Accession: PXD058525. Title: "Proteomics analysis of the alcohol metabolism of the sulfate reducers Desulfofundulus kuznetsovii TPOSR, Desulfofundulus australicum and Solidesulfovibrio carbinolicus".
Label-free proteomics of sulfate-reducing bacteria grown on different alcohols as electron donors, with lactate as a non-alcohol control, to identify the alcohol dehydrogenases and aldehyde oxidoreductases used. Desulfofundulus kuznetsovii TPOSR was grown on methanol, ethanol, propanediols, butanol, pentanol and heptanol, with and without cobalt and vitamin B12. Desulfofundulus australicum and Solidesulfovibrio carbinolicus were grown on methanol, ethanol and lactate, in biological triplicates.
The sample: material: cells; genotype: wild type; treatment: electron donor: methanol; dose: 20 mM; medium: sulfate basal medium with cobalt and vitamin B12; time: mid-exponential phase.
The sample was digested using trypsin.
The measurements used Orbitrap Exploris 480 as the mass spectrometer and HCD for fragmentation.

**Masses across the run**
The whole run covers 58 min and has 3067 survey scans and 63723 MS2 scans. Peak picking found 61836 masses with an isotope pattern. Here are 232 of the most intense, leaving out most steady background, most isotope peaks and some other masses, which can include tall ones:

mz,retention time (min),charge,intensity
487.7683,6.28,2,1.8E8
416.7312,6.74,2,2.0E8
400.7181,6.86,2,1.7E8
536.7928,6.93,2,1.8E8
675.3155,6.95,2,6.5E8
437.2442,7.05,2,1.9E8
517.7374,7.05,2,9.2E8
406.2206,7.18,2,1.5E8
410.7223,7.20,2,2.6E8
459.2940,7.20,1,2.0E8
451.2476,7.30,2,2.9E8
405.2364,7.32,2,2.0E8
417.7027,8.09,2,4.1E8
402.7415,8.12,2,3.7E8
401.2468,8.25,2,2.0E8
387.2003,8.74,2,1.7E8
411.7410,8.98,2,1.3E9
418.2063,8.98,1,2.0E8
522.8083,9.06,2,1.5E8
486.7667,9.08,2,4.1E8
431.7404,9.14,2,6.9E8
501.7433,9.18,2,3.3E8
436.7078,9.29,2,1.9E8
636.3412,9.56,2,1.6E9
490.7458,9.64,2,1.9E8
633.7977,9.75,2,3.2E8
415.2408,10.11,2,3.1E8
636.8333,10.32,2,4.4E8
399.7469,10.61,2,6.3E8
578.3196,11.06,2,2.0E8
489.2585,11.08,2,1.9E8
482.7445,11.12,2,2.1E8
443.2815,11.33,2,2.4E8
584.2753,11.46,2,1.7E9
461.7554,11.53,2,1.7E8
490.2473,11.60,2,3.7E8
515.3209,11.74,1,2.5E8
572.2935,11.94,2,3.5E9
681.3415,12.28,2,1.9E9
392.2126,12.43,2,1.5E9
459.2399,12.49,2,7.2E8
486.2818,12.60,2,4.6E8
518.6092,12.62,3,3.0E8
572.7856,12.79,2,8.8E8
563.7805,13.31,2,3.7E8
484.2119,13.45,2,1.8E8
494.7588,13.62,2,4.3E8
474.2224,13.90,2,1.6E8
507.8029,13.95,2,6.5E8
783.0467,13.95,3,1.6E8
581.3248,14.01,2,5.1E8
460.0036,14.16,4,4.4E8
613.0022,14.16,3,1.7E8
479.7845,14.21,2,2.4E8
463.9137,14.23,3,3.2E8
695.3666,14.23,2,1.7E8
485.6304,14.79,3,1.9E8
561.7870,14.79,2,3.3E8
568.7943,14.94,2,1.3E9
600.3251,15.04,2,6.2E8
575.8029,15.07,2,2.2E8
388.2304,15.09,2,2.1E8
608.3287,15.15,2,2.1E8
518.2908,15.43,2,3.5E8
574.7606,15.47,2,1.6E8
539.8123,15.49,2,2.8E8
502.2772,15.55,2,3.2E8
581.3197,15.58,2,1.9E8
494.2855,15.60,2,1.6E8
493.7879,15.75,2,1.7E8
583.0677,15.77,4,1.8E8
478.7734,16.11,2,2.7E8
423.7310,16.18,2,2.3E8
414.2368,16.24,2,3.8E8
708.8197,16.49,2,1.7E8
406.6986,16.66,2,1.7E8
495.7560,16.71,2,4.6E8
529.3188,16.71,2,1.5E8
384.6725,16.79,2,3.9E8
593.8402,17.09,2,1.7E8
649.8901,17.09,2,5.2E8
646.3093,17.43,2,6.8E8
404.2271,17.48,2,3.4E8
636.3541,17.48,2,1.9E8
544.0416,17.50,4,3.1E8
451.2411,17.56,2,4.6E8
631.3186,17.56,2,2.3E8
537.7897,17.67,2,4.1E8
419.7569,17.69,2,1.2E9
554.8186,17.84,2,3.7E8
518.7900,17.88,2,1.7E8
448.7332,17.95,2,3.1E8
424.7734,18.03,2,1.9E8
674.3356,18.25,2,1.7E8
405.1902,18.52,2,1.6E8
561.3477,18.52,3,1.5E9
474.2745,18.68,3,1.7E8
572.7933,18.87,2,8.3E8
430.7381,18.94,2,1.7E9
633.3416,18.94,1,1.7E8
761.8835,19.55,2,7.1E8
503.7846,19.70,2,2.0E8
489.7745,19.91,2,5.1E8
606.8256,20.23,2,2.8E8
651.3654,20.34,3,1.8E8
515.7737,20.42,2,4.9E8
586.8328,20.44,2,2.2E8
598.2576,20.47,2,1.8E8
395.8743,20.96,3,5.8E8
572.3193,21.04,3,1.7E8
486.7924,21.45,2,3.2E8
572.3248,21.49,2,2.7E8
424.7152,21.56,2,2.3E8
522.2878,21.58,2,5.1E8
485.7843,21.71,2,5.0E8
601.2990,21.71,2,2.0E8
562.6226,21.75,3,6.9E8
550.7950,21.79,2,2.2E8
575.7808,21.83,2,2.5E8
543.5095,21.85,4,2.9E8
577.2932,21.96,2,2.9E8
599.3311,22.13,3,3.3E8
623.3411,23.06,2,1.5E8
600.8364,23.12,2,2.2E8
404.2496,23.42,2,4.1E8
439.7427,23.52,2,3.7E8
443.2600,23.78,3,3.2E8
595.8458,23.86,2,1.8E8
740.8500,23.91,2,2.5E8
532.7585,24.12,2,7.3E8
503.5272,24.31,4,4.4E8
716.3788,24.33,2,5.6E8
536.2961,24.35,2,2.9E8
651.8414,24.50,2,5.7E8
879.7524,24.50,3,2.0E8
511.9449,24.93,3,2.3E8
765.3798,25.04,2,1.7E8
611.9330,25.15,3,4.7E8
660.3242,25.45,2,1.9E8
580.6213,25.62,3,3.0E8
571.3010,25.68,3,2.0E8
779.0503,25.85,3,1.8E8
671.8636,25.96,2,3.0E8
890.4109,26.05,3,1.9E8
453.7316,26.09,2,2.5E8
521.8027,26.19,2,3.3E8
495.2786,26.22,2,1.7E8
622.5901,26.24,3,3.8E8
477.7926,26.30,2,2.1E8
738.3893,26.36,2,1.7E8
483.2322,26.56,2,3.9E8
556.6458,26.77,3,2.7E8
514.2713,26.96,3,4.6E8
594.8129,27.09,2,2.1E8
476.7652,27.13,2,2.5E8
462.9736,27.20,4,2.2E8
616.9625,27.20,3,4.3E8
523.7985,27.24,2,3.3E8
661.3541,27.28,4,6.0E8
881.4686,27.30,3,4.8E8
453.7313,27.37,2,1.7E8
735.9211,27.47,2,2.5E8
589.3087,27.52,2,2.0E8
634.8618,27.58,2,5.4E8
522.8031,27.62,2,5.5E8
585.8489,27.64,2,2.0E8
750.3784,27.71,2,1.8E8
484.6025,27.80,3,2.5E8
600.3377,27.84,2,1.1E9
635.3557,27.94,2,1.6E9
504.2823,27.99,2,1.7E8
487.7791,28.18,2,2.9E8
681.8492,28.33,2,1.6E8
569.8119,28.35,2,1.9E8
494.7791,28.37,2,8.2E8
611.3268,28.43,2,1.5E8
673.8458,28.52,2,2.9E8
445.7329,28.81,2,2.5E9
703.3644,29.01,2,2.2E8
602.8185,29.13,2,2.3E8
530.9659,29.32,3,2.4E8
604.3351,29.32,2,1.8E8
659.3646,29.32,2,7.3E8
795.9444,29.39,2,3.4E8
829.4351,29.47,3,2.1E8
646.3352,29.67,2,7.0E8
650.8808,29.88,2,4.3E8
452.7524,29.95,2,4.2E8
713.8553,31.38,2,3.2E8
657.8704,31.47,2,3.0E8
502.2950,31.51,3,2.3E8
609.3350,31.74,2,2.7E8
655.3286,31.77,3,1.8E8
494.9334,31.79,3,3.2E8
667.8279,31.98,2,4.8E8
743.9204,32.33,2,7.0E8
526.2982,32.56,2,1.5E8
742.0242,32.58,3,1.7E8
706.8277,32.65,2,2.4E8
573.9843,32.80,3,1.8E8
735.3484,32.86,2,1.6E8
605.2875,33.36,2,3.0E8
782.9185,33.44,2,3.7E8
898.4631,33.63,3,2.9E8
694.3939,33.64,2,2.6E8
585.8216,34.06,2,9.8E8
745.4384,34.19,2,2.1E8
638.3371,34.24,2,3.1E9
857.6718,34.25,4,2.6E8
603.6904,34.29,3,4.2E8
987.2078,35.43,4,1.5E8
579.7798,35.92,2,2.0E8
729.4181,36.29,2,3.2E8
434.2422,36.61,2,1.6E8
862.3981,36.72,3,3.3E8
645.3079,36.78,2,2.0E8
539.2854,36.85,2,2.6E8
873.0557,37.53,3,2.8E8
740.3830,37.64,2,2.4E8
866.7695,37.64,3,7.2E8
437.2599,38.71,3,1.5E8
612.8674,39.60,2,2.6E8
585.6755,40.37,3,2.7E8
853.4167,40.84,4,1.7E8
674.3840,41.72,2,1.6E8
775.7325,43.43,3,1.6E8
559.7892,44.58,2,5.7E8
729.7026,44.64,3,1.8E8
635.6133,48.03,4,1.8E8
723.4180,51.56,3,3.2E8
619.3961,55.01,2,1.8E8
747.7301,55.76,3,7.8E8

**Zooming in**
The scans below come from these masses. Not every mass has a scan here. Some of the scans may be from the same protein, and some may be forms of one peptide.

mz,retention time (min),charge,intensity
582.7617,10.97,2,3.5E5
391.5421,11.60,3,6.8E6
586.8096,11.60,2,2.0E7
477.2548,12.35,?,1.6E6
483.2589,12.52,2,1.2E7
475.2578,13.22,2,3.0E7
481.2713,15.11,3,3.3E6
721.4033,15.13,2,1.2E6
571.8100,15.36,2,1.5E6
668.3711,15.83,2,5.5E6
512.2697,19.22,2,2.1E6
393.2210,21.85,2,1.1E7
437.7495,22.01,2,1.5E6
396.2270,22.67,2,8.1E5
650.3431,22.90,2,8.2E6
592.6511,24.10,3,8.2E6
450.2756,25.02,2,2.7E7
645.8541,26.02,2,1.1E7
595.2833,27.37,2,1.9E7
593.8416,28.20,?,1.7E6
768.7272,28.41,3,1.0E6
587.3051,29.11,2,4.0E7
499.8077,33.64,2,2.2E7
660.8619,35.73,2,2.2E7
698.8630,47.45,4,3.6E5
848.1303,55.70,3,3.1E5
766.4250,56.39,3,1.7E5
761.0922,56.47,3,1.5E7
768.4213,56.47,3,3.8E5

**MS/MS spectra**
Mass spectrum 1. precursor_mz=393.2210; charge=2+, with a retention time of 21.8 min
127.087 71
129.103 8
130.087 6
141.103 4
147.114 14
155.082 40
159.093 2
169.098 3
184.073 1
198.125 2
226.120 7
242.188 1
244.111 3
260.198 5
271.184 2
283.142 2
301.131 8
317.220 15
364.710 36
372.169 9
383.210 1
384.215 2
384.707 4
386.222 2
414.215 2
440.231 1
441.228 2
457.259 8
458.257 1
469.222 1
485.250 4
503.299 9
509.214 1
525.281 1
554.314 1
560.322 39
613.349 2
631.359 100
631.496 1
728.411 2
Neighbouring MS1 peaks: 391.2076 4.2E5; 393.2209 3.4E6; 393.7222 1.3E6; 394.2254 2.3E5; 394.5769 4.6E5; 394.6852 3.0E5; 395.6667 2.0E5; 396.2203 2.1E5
Best hit: GPAGWGLK
Estimated confidence: very high, 99%
Not ruled out: n/a
Protein: Electron transfer flavoprotein subunit beta (C3Y92_01765, A0A4P6HH11, Solidesulfovibrio carbinolicus)
Peak assignments:
| m/z | ion |
|---|---|
| 127.087 | a2 |
| 129.103 | y1-H2O |
| 130.087 | y1-NH3 |
| 141.103 | int PA-CO |
| 147.114 | y1 |
| 155.082 | b2 |
| 159.093 | imm. W |
| 169.098 | int PA |
| 198.125 | a3 |
| 226.120 | b3 |
| 242.188 | y2-H2O |
| 244.111 | int GW |
| 260.198 | y2 |
| 283.142 | b4 |
| 301.131 | int GWG |
| 317.220 | y3 |
| 364.710 | y7++ |
| 372.169 | int AGWG |
| 384.215 | prec-H2O++ |
| 384.707 | prec-NH3++ |
| 414.215 | int GWGL |
| 441.228 | a5 |
| 469.222 | b5 |
| 503.299 | y4 |
| 560.322 | y5 |
| 631.359 | y6 |
| 728.411 | y7 |

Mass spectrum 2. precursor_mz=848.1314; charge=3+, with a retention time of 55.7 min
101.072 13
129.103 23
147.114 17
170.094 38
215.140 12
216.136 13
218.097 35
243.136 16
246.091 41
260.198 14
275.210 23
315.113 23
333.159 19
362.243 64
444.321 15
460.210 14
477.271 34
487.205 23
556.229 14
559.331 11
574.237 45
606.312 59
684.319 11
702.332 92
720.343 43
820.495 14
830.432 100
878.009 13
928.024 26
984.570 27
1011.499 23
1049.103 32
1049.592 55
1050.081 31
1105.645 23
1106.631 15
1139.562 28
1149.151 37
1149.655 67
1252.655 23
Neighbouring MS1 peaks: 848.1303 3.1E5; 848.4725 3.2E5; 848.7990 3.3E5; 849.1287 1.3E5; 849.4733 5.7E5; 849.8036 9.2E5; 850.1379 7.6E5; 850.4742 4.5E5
Best hit: NMSIELTDIVADRLPAMLDIALK
Estimated confidence: high, 90%
Not ruled out: n/a
Protein: HyaD/HybD family hydrogenase maturation endopeptidase (hybD, A0A4P6HLZ9, Solidesulfovibrio carbinolicus)
Peak assignments:
| m/z | ion |
|---|---|
| 129.103 | y1-H2O |
| 147.114 | y1 |
| 218.097 | a2 |
| 246.091 | b2 |
| 260.198 | y2 |
| 315.113 | b3-H2O |
| 444.321 | y4 |
| 928.024 | y17++ |
| 984.570 | y18++ |
| 1049.103 | y19++ |
| 1105.645 | y20++ |
| 1149.151 | y21++ |
| 1149.655 | y21++ isotope |

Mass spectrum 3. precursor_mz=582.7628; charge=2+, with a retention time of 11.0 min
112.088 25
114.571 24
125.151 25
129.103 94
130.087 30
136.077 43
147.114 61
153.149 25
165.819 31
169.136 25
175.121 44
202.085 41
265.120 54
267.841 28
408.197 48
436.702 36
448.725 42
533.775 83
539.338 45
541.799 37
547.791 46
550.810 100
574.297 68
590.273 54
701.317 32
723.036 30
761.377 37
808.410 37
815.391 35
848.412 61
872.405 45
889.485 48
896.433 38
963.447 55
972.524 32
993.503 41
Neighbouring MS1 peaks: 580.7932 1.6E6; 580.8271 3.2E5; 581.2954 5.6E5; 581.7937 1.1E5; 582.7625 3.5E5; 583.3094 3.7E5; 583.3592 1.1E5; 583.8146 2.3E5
Best hit: NSDSGEDLATR
Estimated confidence: high, 85%
Not ruled out: YEGPQGGPGM(ox)R - very low, 5%
The fragments do not clearly separate these candidates.
Protein: histidine kinase (C3Y92_05415, A0A4P6HHU6, Solidesulfovibrio carbinolicus)
Peak assignments (first sequence):
| m/z | ion |
|---|---|
| 112.088 | imm. R-NH3 |
| 175.121 | y1 |
| 202.085 | b2 |
| 761.377 | y7 |
| 848.412 | y8 |
| 963.447 | y9 |

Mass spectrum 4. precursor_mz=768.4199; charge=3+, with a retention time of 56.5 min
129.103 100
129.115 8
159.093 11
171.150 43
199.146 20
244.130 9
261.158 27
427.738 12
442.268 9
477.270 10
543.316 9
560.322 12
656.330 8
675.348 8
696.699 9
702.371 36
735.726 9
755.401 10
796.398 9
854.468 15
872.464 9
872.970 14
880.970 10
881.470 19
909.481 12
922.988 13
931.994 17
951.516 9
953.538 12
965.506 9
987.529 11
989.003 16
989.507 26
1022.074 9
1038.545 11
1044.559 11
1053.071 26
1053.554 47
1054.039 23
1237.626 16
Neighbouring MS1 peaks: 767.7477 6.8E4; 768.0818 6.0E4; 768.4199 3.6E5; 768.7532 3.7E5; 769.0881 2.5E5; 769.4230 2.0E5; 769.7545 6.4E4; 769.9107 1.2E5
Best hit: no confident match

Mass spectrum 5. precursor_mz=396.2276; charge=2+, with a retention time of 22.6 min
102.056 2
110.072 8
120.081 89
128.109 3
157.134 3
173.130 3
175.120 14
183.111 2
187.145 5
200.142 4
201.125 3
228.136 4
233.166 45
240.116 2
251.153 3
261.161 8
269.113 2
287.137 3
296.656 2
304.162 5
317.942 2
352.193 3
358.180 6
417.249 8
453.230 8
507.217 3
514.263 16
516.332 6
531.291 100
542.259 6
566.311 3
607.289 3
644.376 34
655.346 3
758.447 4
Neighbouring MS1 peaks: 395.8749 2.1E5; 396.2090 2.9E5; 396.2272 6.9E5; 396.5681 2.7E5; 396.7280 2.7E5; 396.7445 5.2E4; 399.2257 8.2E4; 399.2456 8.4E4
Best hit: FIGIGER
Estimated confidence: low, 55%
Not ruled out: FLDAIGR - very low, 30%
The fragments do not clearly separate these candidates.
Protein: Signal recognition particle receptor FtsY (ftsY, A0A6N7INY9, Desulfofundulus thermobenzoicus), if the peptide is right
Peak assignments (first sequence):
| m/z | ion |
|---|---|
| 102.056 | imm. E |
| 120.081 | imm. F |
| 175.120 | y1 |
| 228.136 | int GIG |
| 233.166 | a2 |
| 261.161 | b2 |
| 287.137 | y2-NH3 |
| 304.162 | y2 |
| 514.263 | y5-NH3 |
| 531.291 | y5 |
| 644.376 | y6 |

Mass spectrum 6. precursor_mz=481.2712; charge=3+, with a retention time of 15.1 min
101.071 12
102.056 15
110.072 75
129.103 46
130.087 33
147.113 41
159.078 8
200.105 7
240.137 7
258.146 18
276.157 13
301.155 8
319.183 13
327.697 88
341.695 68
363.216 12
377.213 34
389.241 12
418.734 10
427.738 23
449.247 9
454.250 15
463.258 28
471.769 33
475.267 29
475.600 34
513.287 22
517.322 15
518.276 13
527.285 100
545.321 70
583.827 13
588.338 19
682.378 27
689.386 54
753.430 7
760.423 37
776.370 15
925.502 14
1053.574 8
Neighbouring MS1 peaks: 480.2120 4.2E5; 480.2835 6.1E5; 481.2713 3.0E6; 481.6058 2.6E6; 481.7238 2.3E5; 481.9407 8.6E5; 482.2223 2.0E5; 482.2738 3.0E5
Best hit: LRFQHATAQLEK
Estimated confidence: very high, 99%
Not ruled out: n/a
Protein: Large ribosomal subunit protein uL29 (rpmC, A0A4P6HN06, Solidesulfovibrio carbinolicus)
Peak assignments:
| m/z | ion |
|---|---|
| 101.071 | imm. Q |
| 102.056 | imm. E |
| 110.072 | imm. H |
| 129.103 | y1-H2O |
| 130.087 | y1-NH3 |
| 147.113 | y1 |
| 200.105 | int AQ |
| 258.146 | y2-H2O |
| 276.157 | y2 |
| 301.155 | int TAQ |
| 341.695 | b5++ |
| 377.213 | b6++ |
| 389.241 | y3 |
| 418.734 | b7-H2O++ |
| 427.738 | b7++ |
| 449.247 | y8++ |
| 454.250 | b8-H2O++ |
| 463.258 | b8++ |
| 475.267 | prec-H2O+++ |
| 475.600 | prec-NH3+++ |
| 518.276 | b9-H2O++ |
| 527.285 | b9++ |
| 545.321 | b4 |
| 583.827 | b10++ |
| 588.338 | y5 |
| 682.378 | b5 |
| 689.386 | y6 |
| 760.423 | y7 |
| 925.502 | b8 |

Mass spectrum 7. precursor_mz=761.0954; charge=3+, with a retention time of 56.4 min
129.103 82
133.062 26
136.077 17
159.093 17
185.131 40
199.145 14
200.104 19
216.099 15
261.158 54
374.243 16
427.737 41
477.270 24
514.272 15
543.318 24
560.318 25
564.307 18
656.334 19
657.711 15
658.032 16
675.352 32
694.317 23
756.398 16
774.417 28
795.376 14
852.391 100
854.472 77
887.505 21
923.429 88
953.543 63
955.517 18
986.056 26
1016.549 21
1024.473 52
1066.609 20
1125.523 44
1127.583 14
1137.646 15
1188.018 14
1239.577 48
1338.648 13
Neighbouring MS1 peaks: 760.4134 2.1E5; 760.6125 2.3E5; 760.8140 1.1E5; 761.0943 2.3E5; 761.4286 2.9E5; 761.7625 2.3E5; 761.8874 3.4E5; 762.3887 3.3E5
Best hit: VVKDTPVDVIAQEIVDWLKN
Estimated confidence: very high, 99%
Not ruled out: n/a
Protein: Electron transfer flavoprotein subunit beta (C3Y92_01765, A0A4P6HH11, Solidesulfovibrio carbinolicus)
Peak assignments:
| m/z | ion |
|---|---|
| 133.062 | y1 |
| 159.093 | imm. W |
| 185.131 | int IA |
| 199.145 | b2 |
| 200.104 | int AQ |
| 261.158 | y2 |
| 374.243 | y3 |
| 427.737 | b8++ |
| 477.270 | b9++ |
| 514.272 | int IVDW |
| 543.318 | b5 |
| 560.318 | y4 |
| 675.352 | y5 |
| 774.417 | y6 |
| 854.472 | b8 |
| 887.505 | y7 |
| 953.543 | b9 |
| 1016.549 | y8 |
| 1127.583 | y9-NH3 |

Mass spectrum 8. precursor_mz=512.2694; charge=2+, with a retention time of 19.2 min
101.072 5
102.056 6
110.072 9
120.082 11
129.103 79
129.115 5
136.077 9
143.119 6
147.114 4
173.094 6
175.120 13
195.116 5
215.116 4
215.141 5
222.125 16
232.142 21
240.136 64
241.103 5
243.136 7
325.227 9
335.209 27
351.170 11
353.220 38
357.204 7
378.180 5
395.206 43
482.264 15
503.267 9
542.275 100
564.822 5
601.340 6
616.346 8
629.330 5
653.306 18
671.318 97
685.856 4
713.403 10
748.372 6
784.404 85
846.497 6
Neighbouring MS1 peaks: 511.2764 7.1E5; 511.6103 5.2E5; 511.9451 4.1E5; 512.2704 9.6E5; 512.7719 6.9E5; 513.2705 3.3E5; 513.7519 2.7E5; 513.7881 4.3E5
Best hit: unknown

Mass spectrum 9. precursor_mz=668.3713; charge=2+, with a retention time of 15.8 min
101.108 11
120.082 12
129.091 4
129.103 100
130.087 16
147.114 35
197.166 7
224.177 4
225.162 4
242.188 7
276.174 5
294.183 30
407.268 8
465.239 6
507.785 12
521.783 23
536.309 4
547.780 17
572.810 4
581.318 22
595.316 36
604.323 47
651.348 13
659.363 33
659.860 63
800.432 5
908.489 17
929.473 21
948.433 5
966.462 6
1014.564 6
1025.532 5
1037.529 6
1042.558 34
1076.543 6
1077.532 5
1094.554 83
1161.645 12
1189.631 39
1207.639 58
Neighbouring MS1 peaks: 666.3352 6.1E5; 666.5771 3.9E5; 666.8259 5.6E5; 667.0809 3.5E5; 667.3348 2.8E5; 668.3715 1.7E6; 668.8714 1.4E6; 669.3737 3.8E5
Best hit: KLGESREELFK
Estimated confidence: very high, 99%
Not ruled out: n/a
Protein: Large ribosomal subunit protein uL29 (rpmC, A0A4P6HN06, Solidesulfovibrio carbinolicus)
Peak assignments:
| m/z | ion |
|---|---|
| 101.108 | a1 |
| 120.082 | imm. F |
| 129.103 | y1-H2O |
| 130.087 | y1-NH3 |
| 147.114 | y1 |
| 224.177 | b2-H2O |
| 225.162 | b2-NH3 |
| 242.188 | b2 |
| 276.174 | y2-H2O |
| 294.183 | y2 |
| 407.268 | y3 |
| 465.239 | b8++ |
| 521.783 | b9++ |
| 536.309 | y4 |
| 547.780 | y9++ |
| 595.316 | b10++ |
| 604.323 | y10++ |
| 659.363 | prec-H2O++ |
| 659.860 | prec-NH3++ |
| 800.432 | b7 |
| 908.489 | y7 |
| 929.473 | b8 |
| 1014.564 | a9 |
| 1025.532 | b9-NH3 |
| 1037.529 | y8 |
| 1042.558 | b9 |
| 1076.543 | y9-H2O |
| 1077.532 | y9-NH3 |
| 1094.554 | y9 |
| 1189.631 | b10 |
| 1207.639 | y10 |

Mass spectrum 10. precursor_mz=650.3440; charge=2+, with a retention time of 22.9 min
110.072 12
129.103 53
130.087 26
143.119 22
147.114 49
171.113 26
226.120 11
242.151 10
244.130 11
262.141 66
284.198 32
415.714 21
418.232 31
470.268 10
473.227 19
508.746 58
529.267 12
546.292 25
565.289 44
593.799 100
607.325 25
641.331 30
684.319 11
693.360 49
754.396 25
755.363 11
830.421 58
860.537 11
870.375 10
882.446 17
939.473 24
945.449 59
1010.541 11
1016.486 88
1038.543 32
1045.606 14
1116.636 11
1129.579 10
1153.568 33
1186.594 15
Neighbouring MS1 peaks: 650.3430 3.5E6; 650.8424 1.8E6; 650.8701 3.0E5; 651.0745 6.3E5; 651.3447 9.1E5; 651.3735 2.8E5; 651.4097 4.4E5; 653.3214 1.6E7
Best hit: LGIADHFQGVDK
Estimated confidence: very high, 99%
Not ruled out: n/a
Protein: Electron transfer flavoprotein subunit beta (C3Y92_01765, A0A4P6HH11, Solidesulfovibrio carbinolicus)
Peak assignments:
| m/z | ion |
|---|---|
| 110.072 | imm. H |
| 129.103 | y1-H2O |
| 130.087 | y1-NH3 |
| 143.119 | a2 |
| 147.114 | y1 |
| 171.113 | b2 |
| 242.151 | int GIA |
| 244.130 | y2-H2O |
| 262.141 | y2 |
| 284.198 | b3 |
| 415.714 | y7++ |
| 418.232 | y4 |
| 470.268 | b5 |
| 473.227 | y8++ |
| 508.746 | y9++ |
| 529.267 | y5-NH3 |
| 546.292 | y5 |
| 565.289 | y10++ |
| 593.799 | y11++ |
| 607.325 | b6 |
| 641.331 | prec-H2O++ |
| 693.360 | y6 |
| 754.396 | b7 |
| 830.421 | y7 |
| 882.446 | b8 |
| 939.473 | b9 |
| 945.449 | y8 |
| 1010.541 | a10 |
| 1016.486 | y9 |
| 1038.543 | b10 |
| 1129.579 | y10 |
| 1153.568 | b11 |
| 1186.594 | y11 |

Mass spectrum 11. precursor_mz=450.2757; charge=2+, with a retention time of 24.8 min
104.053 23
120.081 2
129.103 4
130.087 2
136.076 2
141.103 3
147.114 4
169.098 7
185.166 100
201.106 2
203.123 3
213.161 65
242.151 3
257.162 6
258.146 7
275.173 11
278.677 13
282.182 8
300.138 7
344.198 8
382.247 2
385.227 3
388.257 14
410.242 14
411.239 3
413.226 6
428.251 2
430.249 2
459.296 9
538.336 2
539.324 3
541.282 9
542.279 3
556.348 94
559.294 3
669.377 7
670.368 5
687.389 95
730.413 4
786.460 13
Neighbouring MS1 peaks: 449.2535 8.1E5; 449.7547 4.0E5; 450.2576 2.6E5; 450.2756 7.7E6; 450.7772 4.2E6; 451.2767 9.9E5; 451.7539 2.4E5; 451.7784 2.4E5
Best hit: LVMPALQK
Estimated confidence: very high, 99%
Not ruled out: n/a
Protein: Electron transfer flavoprotein subunit beta (C3Y92_01765, A0A4P6HH11, Solidesulfovibrio carbinolicus)
Peak assignments:
| m/z | ion |
|---|---|
| 104.053 | imm. M |
| 129.103 | y1-H2O |
| 130.087 | y1-NH3 |
| 141.103 | int PA-CO |
| 147.114 | y1 |
| 169.098 | int PA |
| 185.166 | a2 |
| 213.161 | b2 |
| 242.151 | int LQ |
| 257.162 | y2-H2O |
| 258.146 | y2-NH3 |
| 275.173 | y2 |
| 278.677 | y5++ |
| 282.182 | int PAL |
| 300.138 | int MPA |
| 344.198 | b3 |
| 388.257 | y3 |
| 410.242 | int PALQ |
| 413.226 | int MPAL |
| 459.296 | y4 |
| 539.324 | y5-NH3 |
| 556.348 | y5 |
| 670.368 | y6-NH3 |
| 687.389 | y6 |
| 786.460 | y7 |

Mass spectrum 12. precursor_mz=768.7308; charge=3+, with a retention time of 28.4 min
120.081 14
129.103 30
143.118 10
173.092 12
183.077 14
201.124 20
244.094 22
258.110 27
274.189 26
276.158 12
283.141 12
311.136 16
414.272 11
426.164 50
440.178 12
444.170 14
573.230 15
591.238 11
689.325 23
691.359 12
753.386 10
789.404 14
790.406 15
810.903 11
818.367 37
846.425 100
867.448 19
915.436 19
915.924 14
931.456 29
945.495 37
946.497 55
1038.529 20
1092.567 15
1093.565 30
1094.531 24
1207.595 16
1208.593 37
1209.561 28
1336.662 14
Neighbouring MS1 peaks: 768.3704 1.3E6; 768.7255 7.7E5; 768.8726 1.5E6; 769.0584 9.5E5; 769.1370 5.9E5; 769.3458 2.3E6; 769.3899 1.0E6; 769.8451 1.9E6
Best hit: unknown
Part of the spectrum fits: EAGADFVGGDDLIEK, 2+, precursor 768.37. Ions: b3 258.110, y2 276.158, b5 444.170, b6 591.238, y7 789.404, y8 846.425, y9 945.495

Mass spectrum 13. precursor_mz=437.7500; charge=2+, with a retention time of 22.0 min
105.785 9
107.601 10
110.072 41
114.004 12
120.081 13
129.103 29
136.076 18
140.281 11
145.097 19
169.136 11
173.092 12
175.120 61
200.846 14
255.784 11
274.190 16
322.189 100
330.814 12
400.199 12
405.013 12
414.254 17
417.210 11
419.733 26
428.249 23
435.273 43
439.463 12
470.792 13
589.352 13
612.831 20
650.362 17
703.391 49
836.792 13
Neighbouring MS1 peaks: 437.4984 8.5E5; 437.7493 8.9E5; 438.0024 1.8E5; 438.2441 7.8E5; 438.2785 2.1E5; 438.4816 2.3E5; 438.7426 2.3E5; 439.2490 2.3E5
Best hit: unassigned

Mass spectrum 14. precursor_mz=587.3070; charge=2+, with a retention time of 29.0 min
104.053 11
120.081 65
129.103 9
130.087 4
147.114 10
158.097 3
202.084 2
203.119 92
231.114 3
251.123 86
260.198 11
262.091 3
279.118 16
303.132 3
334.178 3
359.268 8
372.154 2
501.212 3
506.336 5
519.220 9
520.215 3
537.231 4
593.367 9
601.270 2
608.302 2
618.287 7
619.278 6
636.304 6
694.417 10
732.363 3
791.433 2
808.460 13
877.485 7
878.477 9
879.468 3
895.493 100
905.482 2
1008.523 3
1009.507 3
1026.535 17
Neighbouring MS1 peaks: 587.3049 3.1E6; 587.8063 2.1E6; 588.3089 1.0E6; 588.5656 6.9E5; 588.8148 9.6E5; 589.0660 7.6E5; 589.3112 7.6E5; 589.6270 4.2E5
Best hit: FMSNTSFVLK
Estimated confidence: very high, 99%
Not ruled out: n/a
Protein: Transcriptional regulator (C3Y92_19075, A0A4P6HUQ1, Solidesulfovibrio carbinolicus)
Peak assignments:
| m/z | ion |
|---|---|
| 104.053 | imm. M |
| 120.081 | imm. F |
| 129.103 | y1-H2O |
| 130.087 | y1-NH3 |
| 147.114 | y1 |
| 202.084 | int SN |
| 251.123 | a2 |
| 260.198 | y2 |
| 279.118 | b2 |
| 303.132 | int SNT |
| 334.178 | int SFV |
| 359.268 | y3 |
| 506.336 | y4 |
| 593.367 | y5 |
| 694.417 | y6 |
| 791.433 | y7-NH3 |
| 808.460 | y7 |
| 877.485 | y8-H2O |
| 895.493 | y8 |
| 1008.523 | y9-H2O |
| 1009.507 | y9-NH3 |
| 1026.535 | y9 |

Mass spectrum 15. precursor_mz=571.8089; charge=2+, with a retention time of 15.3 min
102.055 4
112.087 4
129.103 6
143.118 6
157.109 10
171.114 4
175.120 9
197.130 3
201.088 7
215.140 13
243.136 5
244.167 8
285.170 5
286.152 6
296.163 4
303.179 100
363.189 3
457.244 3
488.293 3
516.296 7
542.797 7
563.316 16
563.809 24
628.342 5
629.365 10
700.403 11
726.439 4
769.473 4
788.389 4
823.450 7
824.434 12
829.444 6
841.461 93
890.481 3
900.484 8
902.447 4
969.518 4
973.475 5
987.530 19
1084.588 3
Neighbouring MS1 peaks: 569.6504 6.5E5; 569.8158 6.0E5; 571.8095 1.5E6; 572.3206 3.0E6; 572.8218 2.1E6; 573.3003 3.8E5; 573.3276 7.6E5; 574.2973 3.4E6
Best hit: ELAEAGGVATPK
Estimated confidence: high, 90%
Not ruled out: n/a
Protein: HyaD/HybD family hydrogenase maturation endopeptidase (hybD, A0A4P6HLZ9, Solidesulfovibrio carbinolicus)
Peak assignments:
| m/z | ion |
|---|---|
| 102.055 | a1 |
| 129.103 | y1-H2O |
| 215.140 | a2 |
| 243.136 | b2 |
| 244.167 | y2 |
| 296.163 | b3-H2O |
| 629.365 | y7 |
| 700.403 | y8 |
| 829.444 | y9 |
| 900.484 | y10 |
Likely also present: RPYVPLDQR, 2+, precursor 572.32. Ions: y1 175.120, y2 303.179, b4 516.296, y5 628.342, b6 726.439, b7 841.461, y7 890.481, b8 969.518, y8 987.530

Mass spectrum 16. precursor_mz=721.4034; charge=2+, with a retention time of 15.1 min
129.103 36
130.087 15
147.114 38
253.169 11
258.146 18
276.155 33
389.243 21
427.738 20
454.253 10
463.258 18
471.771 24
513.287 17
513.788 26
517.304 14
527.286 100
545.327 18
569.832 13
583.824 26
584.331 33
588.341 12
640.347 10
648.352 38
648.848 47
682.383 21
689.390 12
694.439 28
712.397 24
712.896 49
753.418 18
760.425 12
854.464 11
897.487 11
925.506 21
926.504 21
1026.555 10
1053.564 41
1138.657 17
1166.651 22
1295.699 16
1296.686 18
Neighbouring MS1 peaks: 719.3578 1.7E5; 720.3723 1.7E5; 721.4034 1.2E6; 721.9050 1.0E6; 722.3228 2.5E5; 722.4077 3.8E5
The same neutral mass as scan 6, at another charge and at about the same time. The peaks in common include that scan's b9++, b10++, y1, y2, y3, y5, y6 and y7.
Best hit: LRFQHATAQLEK
Estimated confidence: very high, 99%
Not ruled out: n/a
Protein: Large ribosomal subunit protein uL29 (rpmC, A0A4P6HN06, Solidesulfovibrio carbinolicus)
Peak assignments:
| m/z | ion |
|---|---|
| 129.103 | y1-H2O |
| 130.087 | y1-NH3 |
| 147.114 | y1 |
| 253.169 | b2-NH3 |
| 258.146 | y2-H2O |
| 276.155 | y2 |
| 389.243 | y3 |
| 427.738 | b7++ |
| 454.253 | b8-H2O++ |
| 463.258 | b8++ |
| 517.304 | y4 |
| 527.286 | b9++ |
| 545.327 | b4 |
| 583.824 | b10++ |
| 584.331 | b10++ isotope |
| 588.341 | y5 |
| 648.352 | b11++ |
| 648.848 | b11++ isotope |
| 682.383 | b5 |
| 689.390 | y6 |
| 712.397 | prec-H2O++ |
| 712.896 | prec-NH3++ |
| 753.418 | b6 |
| 760.425 | y7 |
| 854.464 | b7 |
| 897.487 | y8 |
| 925.506 | b8 |
| 926.504 | b8 isotope |
| 1053.564 | b9 |
| 1138.657 | a10 |
| 1166.651 | b10 |
| 1295.699 | b11 |

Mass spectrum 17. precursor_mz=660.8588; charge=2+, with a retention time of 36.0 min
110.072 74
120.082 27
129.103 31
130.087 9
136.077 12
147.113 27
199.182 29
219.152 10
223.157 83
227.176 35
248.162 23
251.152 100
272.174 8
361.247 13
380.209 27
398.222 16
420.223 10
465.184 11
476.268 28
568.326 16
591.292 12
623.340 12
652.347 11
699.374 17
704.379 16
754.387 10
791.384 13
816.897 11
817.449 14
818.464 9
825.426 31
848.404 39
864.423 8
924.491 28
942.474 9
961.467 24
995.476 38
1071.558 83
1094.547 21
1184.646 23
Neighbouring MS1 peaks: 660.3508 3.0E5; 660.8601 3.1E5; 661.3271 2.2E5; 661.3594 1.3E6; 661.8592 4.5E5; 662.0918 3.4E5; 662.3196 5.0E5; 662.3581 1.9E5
Best hit: LLVFGGWQSASR
Estimated confidence: high, 90%
Not ruled out: n/a
Protein: Electron transfer flavoprotein subunit beta (C3Y92_01765, A0A4P6HH11, Solidesulfovibrio carbinolicus)
Peak assignments:
| m/z | ion |
|---|---|
| 120.082 | imm. F |
| 199.182 | a2 |
| 227.176 | b2 |
| 420.223 | y4 |
| 652.347 | prec-NH3++ |
| 791.384 | y7 |
| 848.404 | y8 |
| 995.476 | y9 |
| 1094.547 | y10 |

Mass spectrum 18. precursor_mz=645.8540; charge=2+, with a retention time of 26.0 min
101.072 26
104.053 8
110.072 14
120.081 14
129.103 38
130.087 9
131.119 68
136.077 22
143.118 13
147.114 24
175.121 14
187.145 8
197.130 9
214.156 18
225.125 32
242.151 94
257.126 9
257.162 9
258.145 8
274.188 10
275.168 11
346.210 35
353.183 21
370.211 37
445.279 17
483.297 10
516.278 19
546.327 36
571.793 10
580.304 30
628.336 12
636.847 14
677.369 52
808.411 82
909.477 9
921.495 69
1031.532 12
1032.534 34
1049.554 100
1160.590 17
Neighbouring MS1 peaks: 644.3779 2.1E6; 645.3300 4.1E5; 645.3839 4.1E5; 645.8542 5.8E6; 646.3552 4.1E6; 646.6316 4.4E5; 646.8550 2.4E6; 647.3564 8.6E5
Best hit: LQQLMMTVAQK
Estimated confidence: very high, 99%
Not ruled out: n/a
Protein: Electron transfer flavoprotein subunit beta (C3Y92_01765, A0A4P6HH11, Solidesulfovibrio carbinolicus)
Peak assignments:
| m/z | ion |
|---|---|
| 101.072 | imm. Q |
| 104.053 | imm. M |
| 129.103 | y1-H2O |
| 130.087 | y1-NH3 |
| 147.114 | y1 |
| 214.156 | a2 |
| 225.125 | b2-NH3 |
| 242.151 | b2 |
| 257.126 | int QQ |
| 257.162 | y2-H2O |
| 258.145 | y2-NH3 |
| 346.210 | y3 |
| 353.183 | b3-NH3 |
| 370.211 | b3 |
| 445.279 | y4 |
| 483.297 | b4 |
| 516.278 | y9-H2O++ |
| 546.327 | y5 |
| 580.304 | y10-H2O++ |
| 636.847 | prec-H2O++ |
| 677.369 | y6 |
| 808.411 | y7 |
| 921.495 | y8 |
| 1032.534 | y9-NH3 |
| 1049.554 | y9 |
| 1160.590 | y10-NH3 |

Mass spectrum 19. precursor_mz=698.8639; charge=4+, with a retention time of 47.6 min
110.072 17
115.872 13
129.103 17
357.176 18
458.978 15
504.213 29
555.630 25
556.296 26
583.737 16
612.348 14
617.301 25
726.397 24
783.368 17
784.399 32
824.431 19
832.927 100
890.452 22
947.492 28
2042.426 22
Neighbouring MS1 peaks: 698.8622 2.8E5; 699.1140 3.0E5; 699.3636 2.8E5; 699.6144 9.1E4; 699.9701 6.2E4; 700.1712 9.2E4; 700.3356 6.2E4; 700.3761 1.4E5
Best hit: NELM(ox)LPSVLDPWASHALYEAAHLAK
Estimated confidence: high, 90%
Not ruled out: n/a
Protein: Electron transfer flavoprotein subunit beta (C3Y92_01765, A0A4P6HH11, Solidesulfovibrio carbinolicus)
Peak assignments:
| m/z | ion |
|---|---|
| 110.072 | imm. H |
| 129.103 | y1-H2O |
| 357.176 | b3 |
| 504.213 | b4 |
| 555.630 | y15+++ |
| 617.301 | b5 |
| 783.368 | b7-H2O |
| 784.399 | y14++ |
| 824.431 | y15-NH3++ |
| 832.927 | y15++ |
| 890.452 | y16++ |

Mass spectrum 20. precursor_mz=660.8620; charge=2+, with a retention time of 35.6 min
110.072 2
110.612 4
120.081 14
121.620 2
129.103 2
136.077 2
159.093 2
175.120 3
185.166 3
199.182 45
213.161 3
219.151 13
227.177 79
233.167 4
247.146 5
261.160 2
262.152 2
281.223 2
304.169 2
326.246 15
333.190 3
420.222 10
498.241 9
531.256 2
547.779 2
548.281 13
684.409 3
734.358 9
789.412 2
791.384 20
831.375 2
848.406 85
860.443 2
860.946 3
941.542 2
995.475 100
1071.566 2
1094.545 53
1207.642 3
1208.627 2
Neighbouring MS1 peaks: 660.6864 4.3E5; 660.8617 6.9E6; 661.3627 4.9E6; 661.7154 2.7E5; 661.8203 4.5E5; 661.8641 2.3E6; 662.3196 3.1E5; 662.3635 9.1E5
Same precursor as scan 17 and at about the same time. Shared peaks include that scan's b2, y4, y7, y8, y9 and y10.
Best hit: LLVFGGWQSASR
Estimated confidence: very high, 99%
Not ruled out: n/a
Protein: Electron transfer flavoprotein subunit beta (C3Y92_01765, A0A4P6HH11, Solidesulfovibrio carbinolicus)
Peak assignments:
| m/z | ion |
|---|---|
| 120.081 | imm. F |
| 159.093 | imm. W |
| 175.120 | y1 |
| 185.166 | int LV-CO |
| 199.182 | a2 |
| 213.161 | int LV |
| 219.151 | int VF-CO |
| 227.177 | b2 |
| 247.146 | int VF |
| 262.152 | y2 |
| 304.169 | int VFG |
| 326.246 | b3 |
| 333.190 | y3 |
| 420.222 | y4 |
| 498.241 | y9++ |
| 531.256 | y5-NH3 |
| 547.779 | y10++ |
| 548.281 | y5 |
| 734.358 | y6 |
| 791.384 | y7 |
| 831.375 | y8-NH3 |
| 848.406 | y8 |
| 995.475 | y9 |
| 1094.545 | y10 |

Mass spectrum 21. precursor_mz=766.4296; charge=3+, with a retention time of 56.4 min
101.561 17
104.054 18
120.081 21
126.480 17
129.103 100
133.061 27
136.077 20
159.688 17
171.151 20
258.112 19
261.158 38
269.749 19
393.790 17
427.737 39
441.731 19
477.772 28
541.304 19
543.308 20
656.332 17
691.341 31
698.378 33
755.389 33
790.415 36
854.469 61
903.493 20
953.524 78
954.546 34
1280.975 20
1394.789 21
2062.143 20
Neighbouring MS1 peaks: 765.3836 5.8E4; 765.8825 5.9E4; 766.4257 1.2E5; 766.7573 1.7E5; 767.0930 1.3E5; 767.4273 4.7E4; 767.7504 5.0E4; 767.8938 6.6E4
Best hit: VVKDTPVDVIAQEIVDW(ox)LKN
Estimated confidence: low, 40%
Not ruled out: n/a
Protein: Electron transfer flavoprotein subunit beta (C3Y92_01765, A0A4P6HH11, Solidesulfovibrio carbinolicus), if the peptide is right
Peak assignments:
| m/z | ion |
|---|---|
| 133.061 | y1 |
| 171.151 | a2 |
| 261.158 | y2 |
| 427.737 | b8++ |
| 543.308 | b5 |
| 691.341 | y5 |
| 790.415 | y6 |
| 854.469 | b8 |
| 903.493 | y7 |
| 953.524 | b9 |

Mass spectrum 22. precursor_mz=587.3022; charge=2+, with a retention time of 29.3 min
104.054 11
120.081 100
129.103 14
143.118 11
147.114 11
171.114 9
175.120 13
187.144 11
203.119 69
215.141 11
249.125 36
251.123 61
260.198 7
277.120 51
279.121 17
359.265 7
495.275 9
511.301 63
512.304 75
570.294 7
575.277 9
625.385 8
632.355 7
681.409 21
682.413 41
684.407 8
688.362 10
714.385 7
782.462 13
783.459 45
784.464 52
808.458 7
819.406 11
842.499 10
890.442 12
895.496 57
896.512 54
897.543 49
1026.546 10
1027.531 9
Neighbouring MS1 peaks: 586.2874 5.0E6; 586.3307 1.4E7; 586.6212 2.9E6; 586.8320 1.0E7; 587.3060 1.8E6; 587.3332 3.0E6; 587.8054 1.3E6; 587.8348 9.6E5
Same precursor as scan 14 and at about the same time. The peaks in common include that scan's b2, y1, y2, y3, y7, y8 and y9.
Best hit: FMSNTSFVLK
Estimated confidence: high, 90%
Not ruled out: n/a
Protein: Transcriptional regulator (C3Y92_19075, A0A4P6HUQ1, Solidesulfovibrio carbinolicus)
Peak assignments:
| m/z | ion |
|---|---|
| 104.054 | imm. M |
| 120.081 | imm. F |
| 129.103 | y1-H2O |
| 147.114 | y1 |
| 251.123 | a2 |
| 260.198 | y2 |
| 279.121 | b2 |
| 359.265 | y3 |
| 808.458 | y7 |
| 895.496 | y8 |
| 1026.546 | y9 |

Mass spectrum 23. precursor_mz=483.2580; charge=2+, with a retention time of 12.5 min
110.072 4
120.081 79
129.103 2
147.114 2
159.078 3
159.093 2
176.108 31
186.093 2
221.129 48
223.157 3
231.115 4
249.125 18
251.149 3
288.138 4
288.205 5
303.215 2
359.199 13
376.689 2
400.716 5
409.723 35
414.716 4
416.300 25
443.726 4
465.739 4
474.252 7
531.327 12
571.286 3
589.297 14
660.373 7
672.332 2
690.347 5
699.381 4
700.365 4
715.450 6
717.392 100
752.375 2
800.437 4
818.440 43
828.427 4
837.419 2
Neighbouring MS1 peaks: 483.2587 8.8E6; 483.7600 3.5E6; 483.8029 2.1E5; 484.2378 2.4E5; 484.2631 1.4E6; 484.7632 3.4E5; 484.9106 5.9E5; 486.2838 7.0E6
Best hit: FTGEDLRK
Estimated confidence: very high, 99%
Not ruled out: n/a
Protein: HyaD/HybD family hydrogenase maturation endopeptidase (hybD, A0A4P6HLZ9, Solidesulfovibrio carbinolicus)
Peak assignments:
| m/z | ion |
|---|---|
| 120.081 | imm. F |
| 129.103 | y1-H2O |
| 147.114 | y1 |
| 159.078 | int TG |
| 221.129 | a2 |
| 231.115 | b2-H2O |
| 249.125 | b2 |
| 288.138 | b3-H2O |
| 303.215 | y2 |
| 359.199 | y6++ |
| 400.716 | y7-H2O++ |
| 409.723 | y7++ |
| 416.300 | y3 |
| 474.252 | prec-H2O++ |
| 531.327 | y4 |
| 660.373 | y5 |
| 699.381 | y6-H2O |
| 700.365 | y6-NH3 |
| 717.392 | y6 |
| 800.437 | y7-H2O |
| 818.440 | y7 |

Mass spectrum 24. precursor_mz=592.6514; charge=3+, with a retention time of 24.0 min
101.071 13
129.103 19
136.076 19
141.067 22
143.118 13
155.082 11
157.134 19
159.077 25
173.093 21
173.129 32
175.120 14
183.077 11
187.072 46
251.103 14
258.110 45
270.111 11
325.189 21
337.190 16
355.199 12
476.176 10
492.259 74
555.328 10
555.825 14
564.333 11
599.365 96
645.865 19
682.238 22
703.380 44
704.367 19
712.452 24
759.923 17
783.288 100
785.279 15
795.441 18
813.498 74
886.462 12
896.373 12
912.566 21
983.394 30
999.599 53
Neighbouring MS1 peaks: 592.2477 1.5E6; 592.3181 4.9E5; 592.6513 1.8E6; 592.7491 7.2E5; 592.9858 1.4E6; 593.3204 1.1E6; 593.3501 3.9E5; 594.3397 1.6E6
Best hit: ADAIDYQSVTLPAQKR
Estimated confidence: very high, 99%
Not ruled out: n/a
Protein: Electron transfer flavoprotein subunit beta (C3Y92_01765, A0A4P6HH11, Solidesulfovibrio carbinolicus)
Peak assignments:
| m/z | ion |
|---|---|
| 101.071 | imm. Q |
| 136.076 | imm. Y |
| 159.077 | a2 |
| 175.120 | y1 |
| 187.072 | b2 |
| 258.110 | b3 |
| 555.328 | y10-H2O++ |
| 555.825 | y10-NH3++ |
| 564.333 | y10++ |
| 599.365 | y5 |
| 645.865 | y11++ |
| 703.380 | y12++ |
| 712.452 | y6 |
| 759.923 | y13++ |
| 795.441 | y14++ |
| 813.498 | y7 |
| 912.566 | y8 |
| 999.599 | y9 |

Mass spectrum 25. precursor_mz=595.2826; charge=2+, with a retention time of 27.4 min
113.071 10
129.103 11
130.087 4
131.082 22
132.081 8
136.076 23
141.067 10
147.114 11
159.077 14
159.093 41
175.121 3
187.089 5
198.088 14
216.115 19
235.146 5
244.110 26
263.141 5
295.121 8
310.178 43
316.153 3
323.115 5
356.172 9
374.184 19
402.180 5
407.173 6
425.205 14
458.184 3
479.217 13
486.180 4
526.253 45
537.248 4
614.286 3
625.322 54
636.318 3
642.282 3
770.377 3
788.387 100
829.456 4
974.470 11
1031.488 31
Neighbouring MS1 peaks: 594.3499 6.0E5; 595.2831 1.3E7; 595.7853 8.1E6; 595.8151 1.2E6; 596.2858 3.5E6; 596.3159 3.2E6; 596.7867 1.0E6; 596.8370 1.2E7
Best hit: GTGWYVTDYK
Estimated confidence: very high, 99%
Not ruled out: n/a
Protein: Transcriptional regulator (C3Y92_19075, A0A4P6HUQ1, Solidesulfovibrio carbinolicus)
Peak assignments:
| m/z | ion |
|---|---|
| 129.103 | y1-H2O |
| 130.087 | y1-NH3 |
| 131.082 | a2 |
| 136.076 | imm. Y |
| 141.067 | b2-H2O |
| 147.114 | y1 |
| 159.077 | b2 |
| 159.093 | imm. W |
| 198.088 | b3-H2O |
| 216.115 | int GW-CO |
| 235.146 | int YV-CO |
| 244.110 | int GW |
| 263.141 | int YV |
| 310.178 | y2 |
| 316.153 | int VTD |
| 374.184 | a4 |
| 402.180 | b4 |
| 407.173 | int GWY |
| 425.205 | y3 |
| 479.217 | int YVTD |
| 526.253 | y4 |
| 625.322 | y5 |
| 770.377 | y6-H2O |
| 788.387 | y6 |
| 974.470 | y7 |
| 1031.488 | y8 |

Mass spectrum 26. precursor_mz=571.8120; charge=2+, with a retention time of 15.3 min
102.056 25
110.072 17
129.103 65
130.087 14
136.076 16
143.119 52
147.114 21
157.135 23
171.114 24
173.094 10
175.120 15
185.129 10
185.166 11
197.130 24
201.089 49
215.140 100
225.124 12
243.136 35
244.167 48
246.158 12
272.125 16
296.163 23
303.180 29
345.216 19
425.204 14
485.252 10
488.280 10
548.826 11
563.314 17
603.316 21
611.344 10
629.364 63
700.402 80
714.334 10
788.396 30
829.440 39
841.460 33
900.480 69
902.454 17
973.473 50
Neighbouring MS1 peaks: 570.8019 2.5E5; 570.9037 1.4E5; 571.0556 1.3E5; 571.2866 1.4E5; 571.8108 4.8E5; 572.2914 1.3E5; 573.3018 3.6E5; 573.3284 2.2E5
Same precursor as scan 15 and at about the same time. The peaks in common include that scan's b2, y2, y7, y8, y9 and y10.
Best hit: ELAEAGGVATPK
Estimated confidence: very high, 99%
Not ruled out: n/a
Protein: HyaD/HybD family hydrogenase maturation endopeptidase (hybD, A0A4P6HLZ9, Solidesulfovibrio carbinolicus)
Peak assignments:
| m/z | ion |
|---|---|
| 102.056 | a1 |
| 129.103 | y1-H2O |
| 130.087 | y1-NH3 |
| 143.119 | int VA-CO |
| 147.114 | y1 |
| 157.135 | int LA-CO |
| 171.114 | int VA |
| 173.094 | int AT |
| 185.129 | int LA |
| 201.089 | int AE |
| 215.140 | a2 |
| 225.124 | b2-H2O |
| 243.136 | b2 |
| 244.167 | y2 |
| 272.125 | int AEA |
| 296.163 | b3-H2O |
| 345.216 | y3 |
| 425.204 | b4-H2O |
| 629.364 | y7 |
| 700.402 | y8 |
| 829.440 | y9 |
| 900.480 | y10 |

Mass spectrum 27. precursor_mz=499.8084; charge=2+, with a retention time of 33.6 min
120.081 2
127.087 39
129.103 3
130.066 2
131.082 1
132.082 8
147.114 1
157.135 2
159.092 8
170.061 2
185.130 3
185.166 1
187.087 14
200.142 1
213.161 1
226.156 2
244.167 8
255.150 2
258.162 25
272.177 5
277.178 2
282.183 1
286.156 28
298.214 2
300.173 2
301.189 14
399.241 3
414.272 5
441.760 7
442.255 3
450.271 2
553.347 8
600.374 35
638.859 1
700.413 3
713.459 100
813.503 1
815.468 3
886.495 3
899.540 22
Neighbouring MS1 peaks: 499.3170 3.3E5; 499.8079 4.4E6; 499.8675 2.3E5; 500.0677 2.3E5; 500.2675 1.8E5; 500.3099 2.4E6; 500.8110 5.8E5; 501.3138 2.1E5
Best hit: VWLVSLGPK
Estimated confidence: very high, 99%
Not ruled out: n/a
Protein: Electron transfer flavoprotein subunit beta (C3Y92_01765, A0A4P6HH11, Solidesulfovibrio carbinolicus)
Peak assignments:
| m/z | ion |
|---|---|
| 129.103 | y1-H2O |
| 147.114 | y1 |
| 159.092 | imm. W |
| 185.166 | int LV-CO |
| 213.161 | int LV |
| 226.156 | y2-H2O |
| 244.167 | y2 |
| 258.162 | a2 |
| 272.177 | int WL-CO |
| 286.156 | b2 |
| 300.173 | int WL |
| 301.189 | y3 |
| 399.241 | b3 |
| 414.272 | y4 |
| 441.760 | y8-NH3++ |
| 450.271 | y8++ |
| 600.374 | y6 |
| 713.459 | y7 |
| 899.540 | y8 |
Likely also present: LAIFPIAPR, 2+, precursor 499.32. Ions: b2 185.130, b3 298.214, y5 553.347, y6 700.413, y7 813.503

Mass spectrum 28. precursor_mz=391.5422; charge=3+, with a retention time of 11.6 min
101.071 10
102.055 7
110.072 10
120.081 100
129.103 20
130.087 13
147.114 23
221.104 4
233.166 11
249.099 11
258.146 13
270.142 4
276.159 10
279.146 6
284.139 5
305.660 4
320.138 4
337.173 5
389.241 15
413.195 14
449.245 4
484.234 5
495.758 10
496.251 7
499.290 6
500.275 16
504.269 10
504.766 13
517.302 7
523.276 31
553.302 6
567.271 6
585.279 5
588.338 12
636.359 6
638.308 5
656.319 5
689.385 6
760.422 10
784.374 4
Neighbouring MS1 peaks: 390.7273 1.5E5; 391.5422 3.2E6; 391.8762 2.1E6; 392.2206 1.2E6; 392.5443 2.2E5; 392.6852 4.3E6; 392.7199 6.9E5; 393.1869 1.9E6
Relative to scan 6, this peptide measures about 269.19 Da lighter. The peaks in common include scan 6's y1, y2, y3, y5, y6, y7 and y8++. Shifted by that mass: that scan's b5 to 413.195 (b3 here), b8 to 656.319 (b6 here).
Best hit: FQHATAQLEK
Estimated confidence: very high, 99%
Not ruled out: n/a
Protein: Large ribosomal subunit protein uL29 (rpmC, A0A4P6HN06, Solidesulfovibrio carbinolicus)
Peak assignments:
| m/z | ion |
|---|---|
| 101.071 | imm. Q |
| 102.055 | imm. E |
| 110.072 | imm. H |
| 120.081 | imm. F |
| 129.103 | y1-H2O |
| 130.087 | y1-NH3 |
| 147.114 | y1 |
| 258.146 | y2-H2O |
| 276.159 | y2 |
| 284.139 | b5-H2O++ |
| 389.241 | y3 |
| 413.195 | b3 |
| 449.245 | y8++ |
| 484.234 | b4 |
| 499.290 | y4-H2O |
| 500.275 | y4-NH3 |
| 504.269 | y9-H2O++ |
| 504.766 | y9-NH3++ |
| 517.302 | y4 |
| 567.271 | b5-H2O |
| 585.279 | b5 |
| 588.338 | y5 |
| 638.308 | b6-H2O |
| 656.319 | b6 |
| 689.385 | y6 |
| 760.422 | y7 |
| 784.374 | b7 |

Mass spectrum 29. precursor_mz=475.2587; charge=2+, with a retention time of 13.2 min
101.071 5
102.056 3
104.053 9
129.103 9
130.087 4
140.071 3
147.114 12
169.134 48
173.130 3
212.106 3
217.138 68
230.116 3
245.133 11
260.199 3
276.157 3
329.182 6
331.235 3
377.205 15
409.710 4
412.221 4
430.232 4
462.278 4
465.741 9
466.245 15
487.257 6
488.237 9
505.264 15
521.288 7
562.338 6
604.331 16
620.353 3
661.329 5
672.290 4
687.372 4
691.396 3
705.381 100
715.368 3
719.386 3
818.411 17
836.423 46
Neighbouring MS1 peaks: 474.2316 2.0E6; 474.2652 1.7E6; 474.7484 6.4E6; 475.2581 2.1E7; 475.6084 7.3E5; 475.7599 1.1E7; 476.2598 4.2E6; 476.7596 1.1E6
Best hit: IMTVQTEK
Estimated confidence: very high, 99%
Not ruled out: n/a
Protein: Large ribosomal subunit protein uL29 (rpmC, A0A4P6HN06, Solidesulfovibrio carbinolicus)
Peak assignments:
| m/z | ion |
|---|---|
| 101.071 | imm. Q |
| 102.056 | imm. E |
| 104.053 | imm. M |
| 129.103 | y1-H2O |
| 130.087 | y1-NH3 |
| 147.114 | y1 |
| 212.106 | int QT-H2O |
| 217.138 | a2 |
| 230.116 | int QT |
| 245.133 | b2 |
| 276.157 | y2 |
| 329.182 | int TVQ |
| 377.205 | y3 |
| 409.710 | y7-H2O++ |
| 430.232 | int TVQT |
| 487.257 | y4-H2O |
| 488.237 | y4-NH3 |
| 505.264 | y4 |
| 604.331 | y5 |
| 687.372 | y6-H2O |
| 705.381 | y6 |
| 818.411 | y7-H2O |
| 836.423 | y7 |

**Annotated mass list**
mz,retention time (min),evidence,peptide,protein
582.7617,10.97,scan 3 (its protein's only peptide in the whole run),NSDSGEDLATR,histidine kinase (A0A4P6HHU6) (rests on one peptide)
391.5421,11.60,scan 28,FQHATAQLEK,rpmC
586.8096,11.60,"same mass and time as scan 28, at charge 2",FQHATAQLEK,rpmC
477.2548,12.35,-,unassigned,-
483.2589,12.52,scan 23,FTGEDLRK,hybD
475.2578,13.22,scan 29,IMTVQTEK,rpmC
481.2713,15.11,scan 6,LRFQHATAQLEK,rpmC
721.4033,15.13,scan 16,LRFQHATAQLEK,rpmC
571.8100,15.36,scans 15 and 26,ELAEAGGVATPK,hybD
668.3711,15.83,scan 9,KLGESREELFK,rpmC
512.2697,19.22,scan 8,unassigned,-
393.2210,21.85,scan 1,GPAGWGLK,Electron transfer flavoprotein subunit beta (A0A4P6HH11)
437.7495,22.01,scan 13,unassigned,-
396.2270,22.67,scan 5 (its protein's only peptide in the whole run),FIGIGER (uncertain),"ftsY, if the peptide is right (rests on one peptide)"
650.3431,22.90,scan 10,LGIADHFQGVDK,Electron transfer flavoprotein subunit beta (A0A4P6HH11)
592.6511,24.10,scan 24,ADAIDYQSVTLPAQKR,Electron transfer flavoprotein subunit beta (A0A4P6HH11)
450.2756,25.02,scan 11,LVMPALQK,Electron transfer flavoprotein subunit beta (A0A4P6HH11)
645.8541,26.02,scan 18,LQQLMMTVAQK,Electron transfer flavoprotein subunit beta (A0A4P6HH11)
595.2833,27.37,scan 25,GTGWYVTDYK,Transcriptional regulator (A0A4P6HUQ1)
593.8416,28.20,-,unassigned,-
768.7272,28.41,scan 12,unassigned,-
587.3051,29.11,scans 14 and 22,FMSNTSFVLK,Transcriptional regulator (A0A4P6HUQ1)
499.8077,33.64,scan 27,VWLVSLGPK,Electron transfer flavoprotein subunit beta (A0A4P6HH11)
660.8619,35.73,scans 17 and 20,LLVFGGWQSASR,Electron transfer flavoprotein subunit beta (A0A4P6HH11)
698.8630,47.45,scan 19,NELM(ox)LPSVLDPWASHALYEAAHLAK,Electron transfer flavoprotein subunit beta (A0A4P6HH11)
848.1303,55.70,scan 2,NMSIELTDIVADRLPAMLDIALK,hybD
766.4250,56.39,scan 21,VVKDTPVDVIAQEIVDW(ox)LKN (only a guess),"Electron transfer flavoprotein subunit beta (A0A4P6HH11), if the peptide is right"
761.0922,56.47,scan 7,VVKDTPVDVIAQEIVDWLKN,Electron transfer flavoprotein subunit beta (A0A4P6HH11)
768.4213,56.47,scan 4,unassigned,-

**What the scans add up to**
- Scans 1, 7, 10, 11, 17, 18, 19, 20, 24 and 27: 9 peptides of Electron transfer flavoprotein subunit beta (C3Y92_01765, A0A4P6HH11, Solidesulfovibrio carbinolicus). These scans cover residues 23-55, 62-70, 73-83, 123-134, 147-158, 213-220, 228-243 and 247-266 of its 266 residues. Scan 21 may belong here too.
- Scans 2, 15, 23 and 26: 3 peptides of HyaD/HybD family hydrogenase maturation endopeptidase (hybD, A0A4P6HLZ9, Solidesulfovibrio carbinolicus). These scans cover residues 81-88 and 129-163 of its 164 residues.
- Scans 6, 9, 16, 28 and 29: 4 peptides of Large ribosomal subunit protein uL29 (rpmC, A0A4P6HN06, Solidesulfovibrio carbinolicus). These scans cover residues 17-39 and 53-60 of its 64 residues.
- Scans 14, 22 and 25: 2 peptides of Transcriptional regulator (C3Y92_19075, A0A4P6HUQ1, Solidesulfovibrio carbinolicus). These scans cover residues 39-58 of its 112 residues.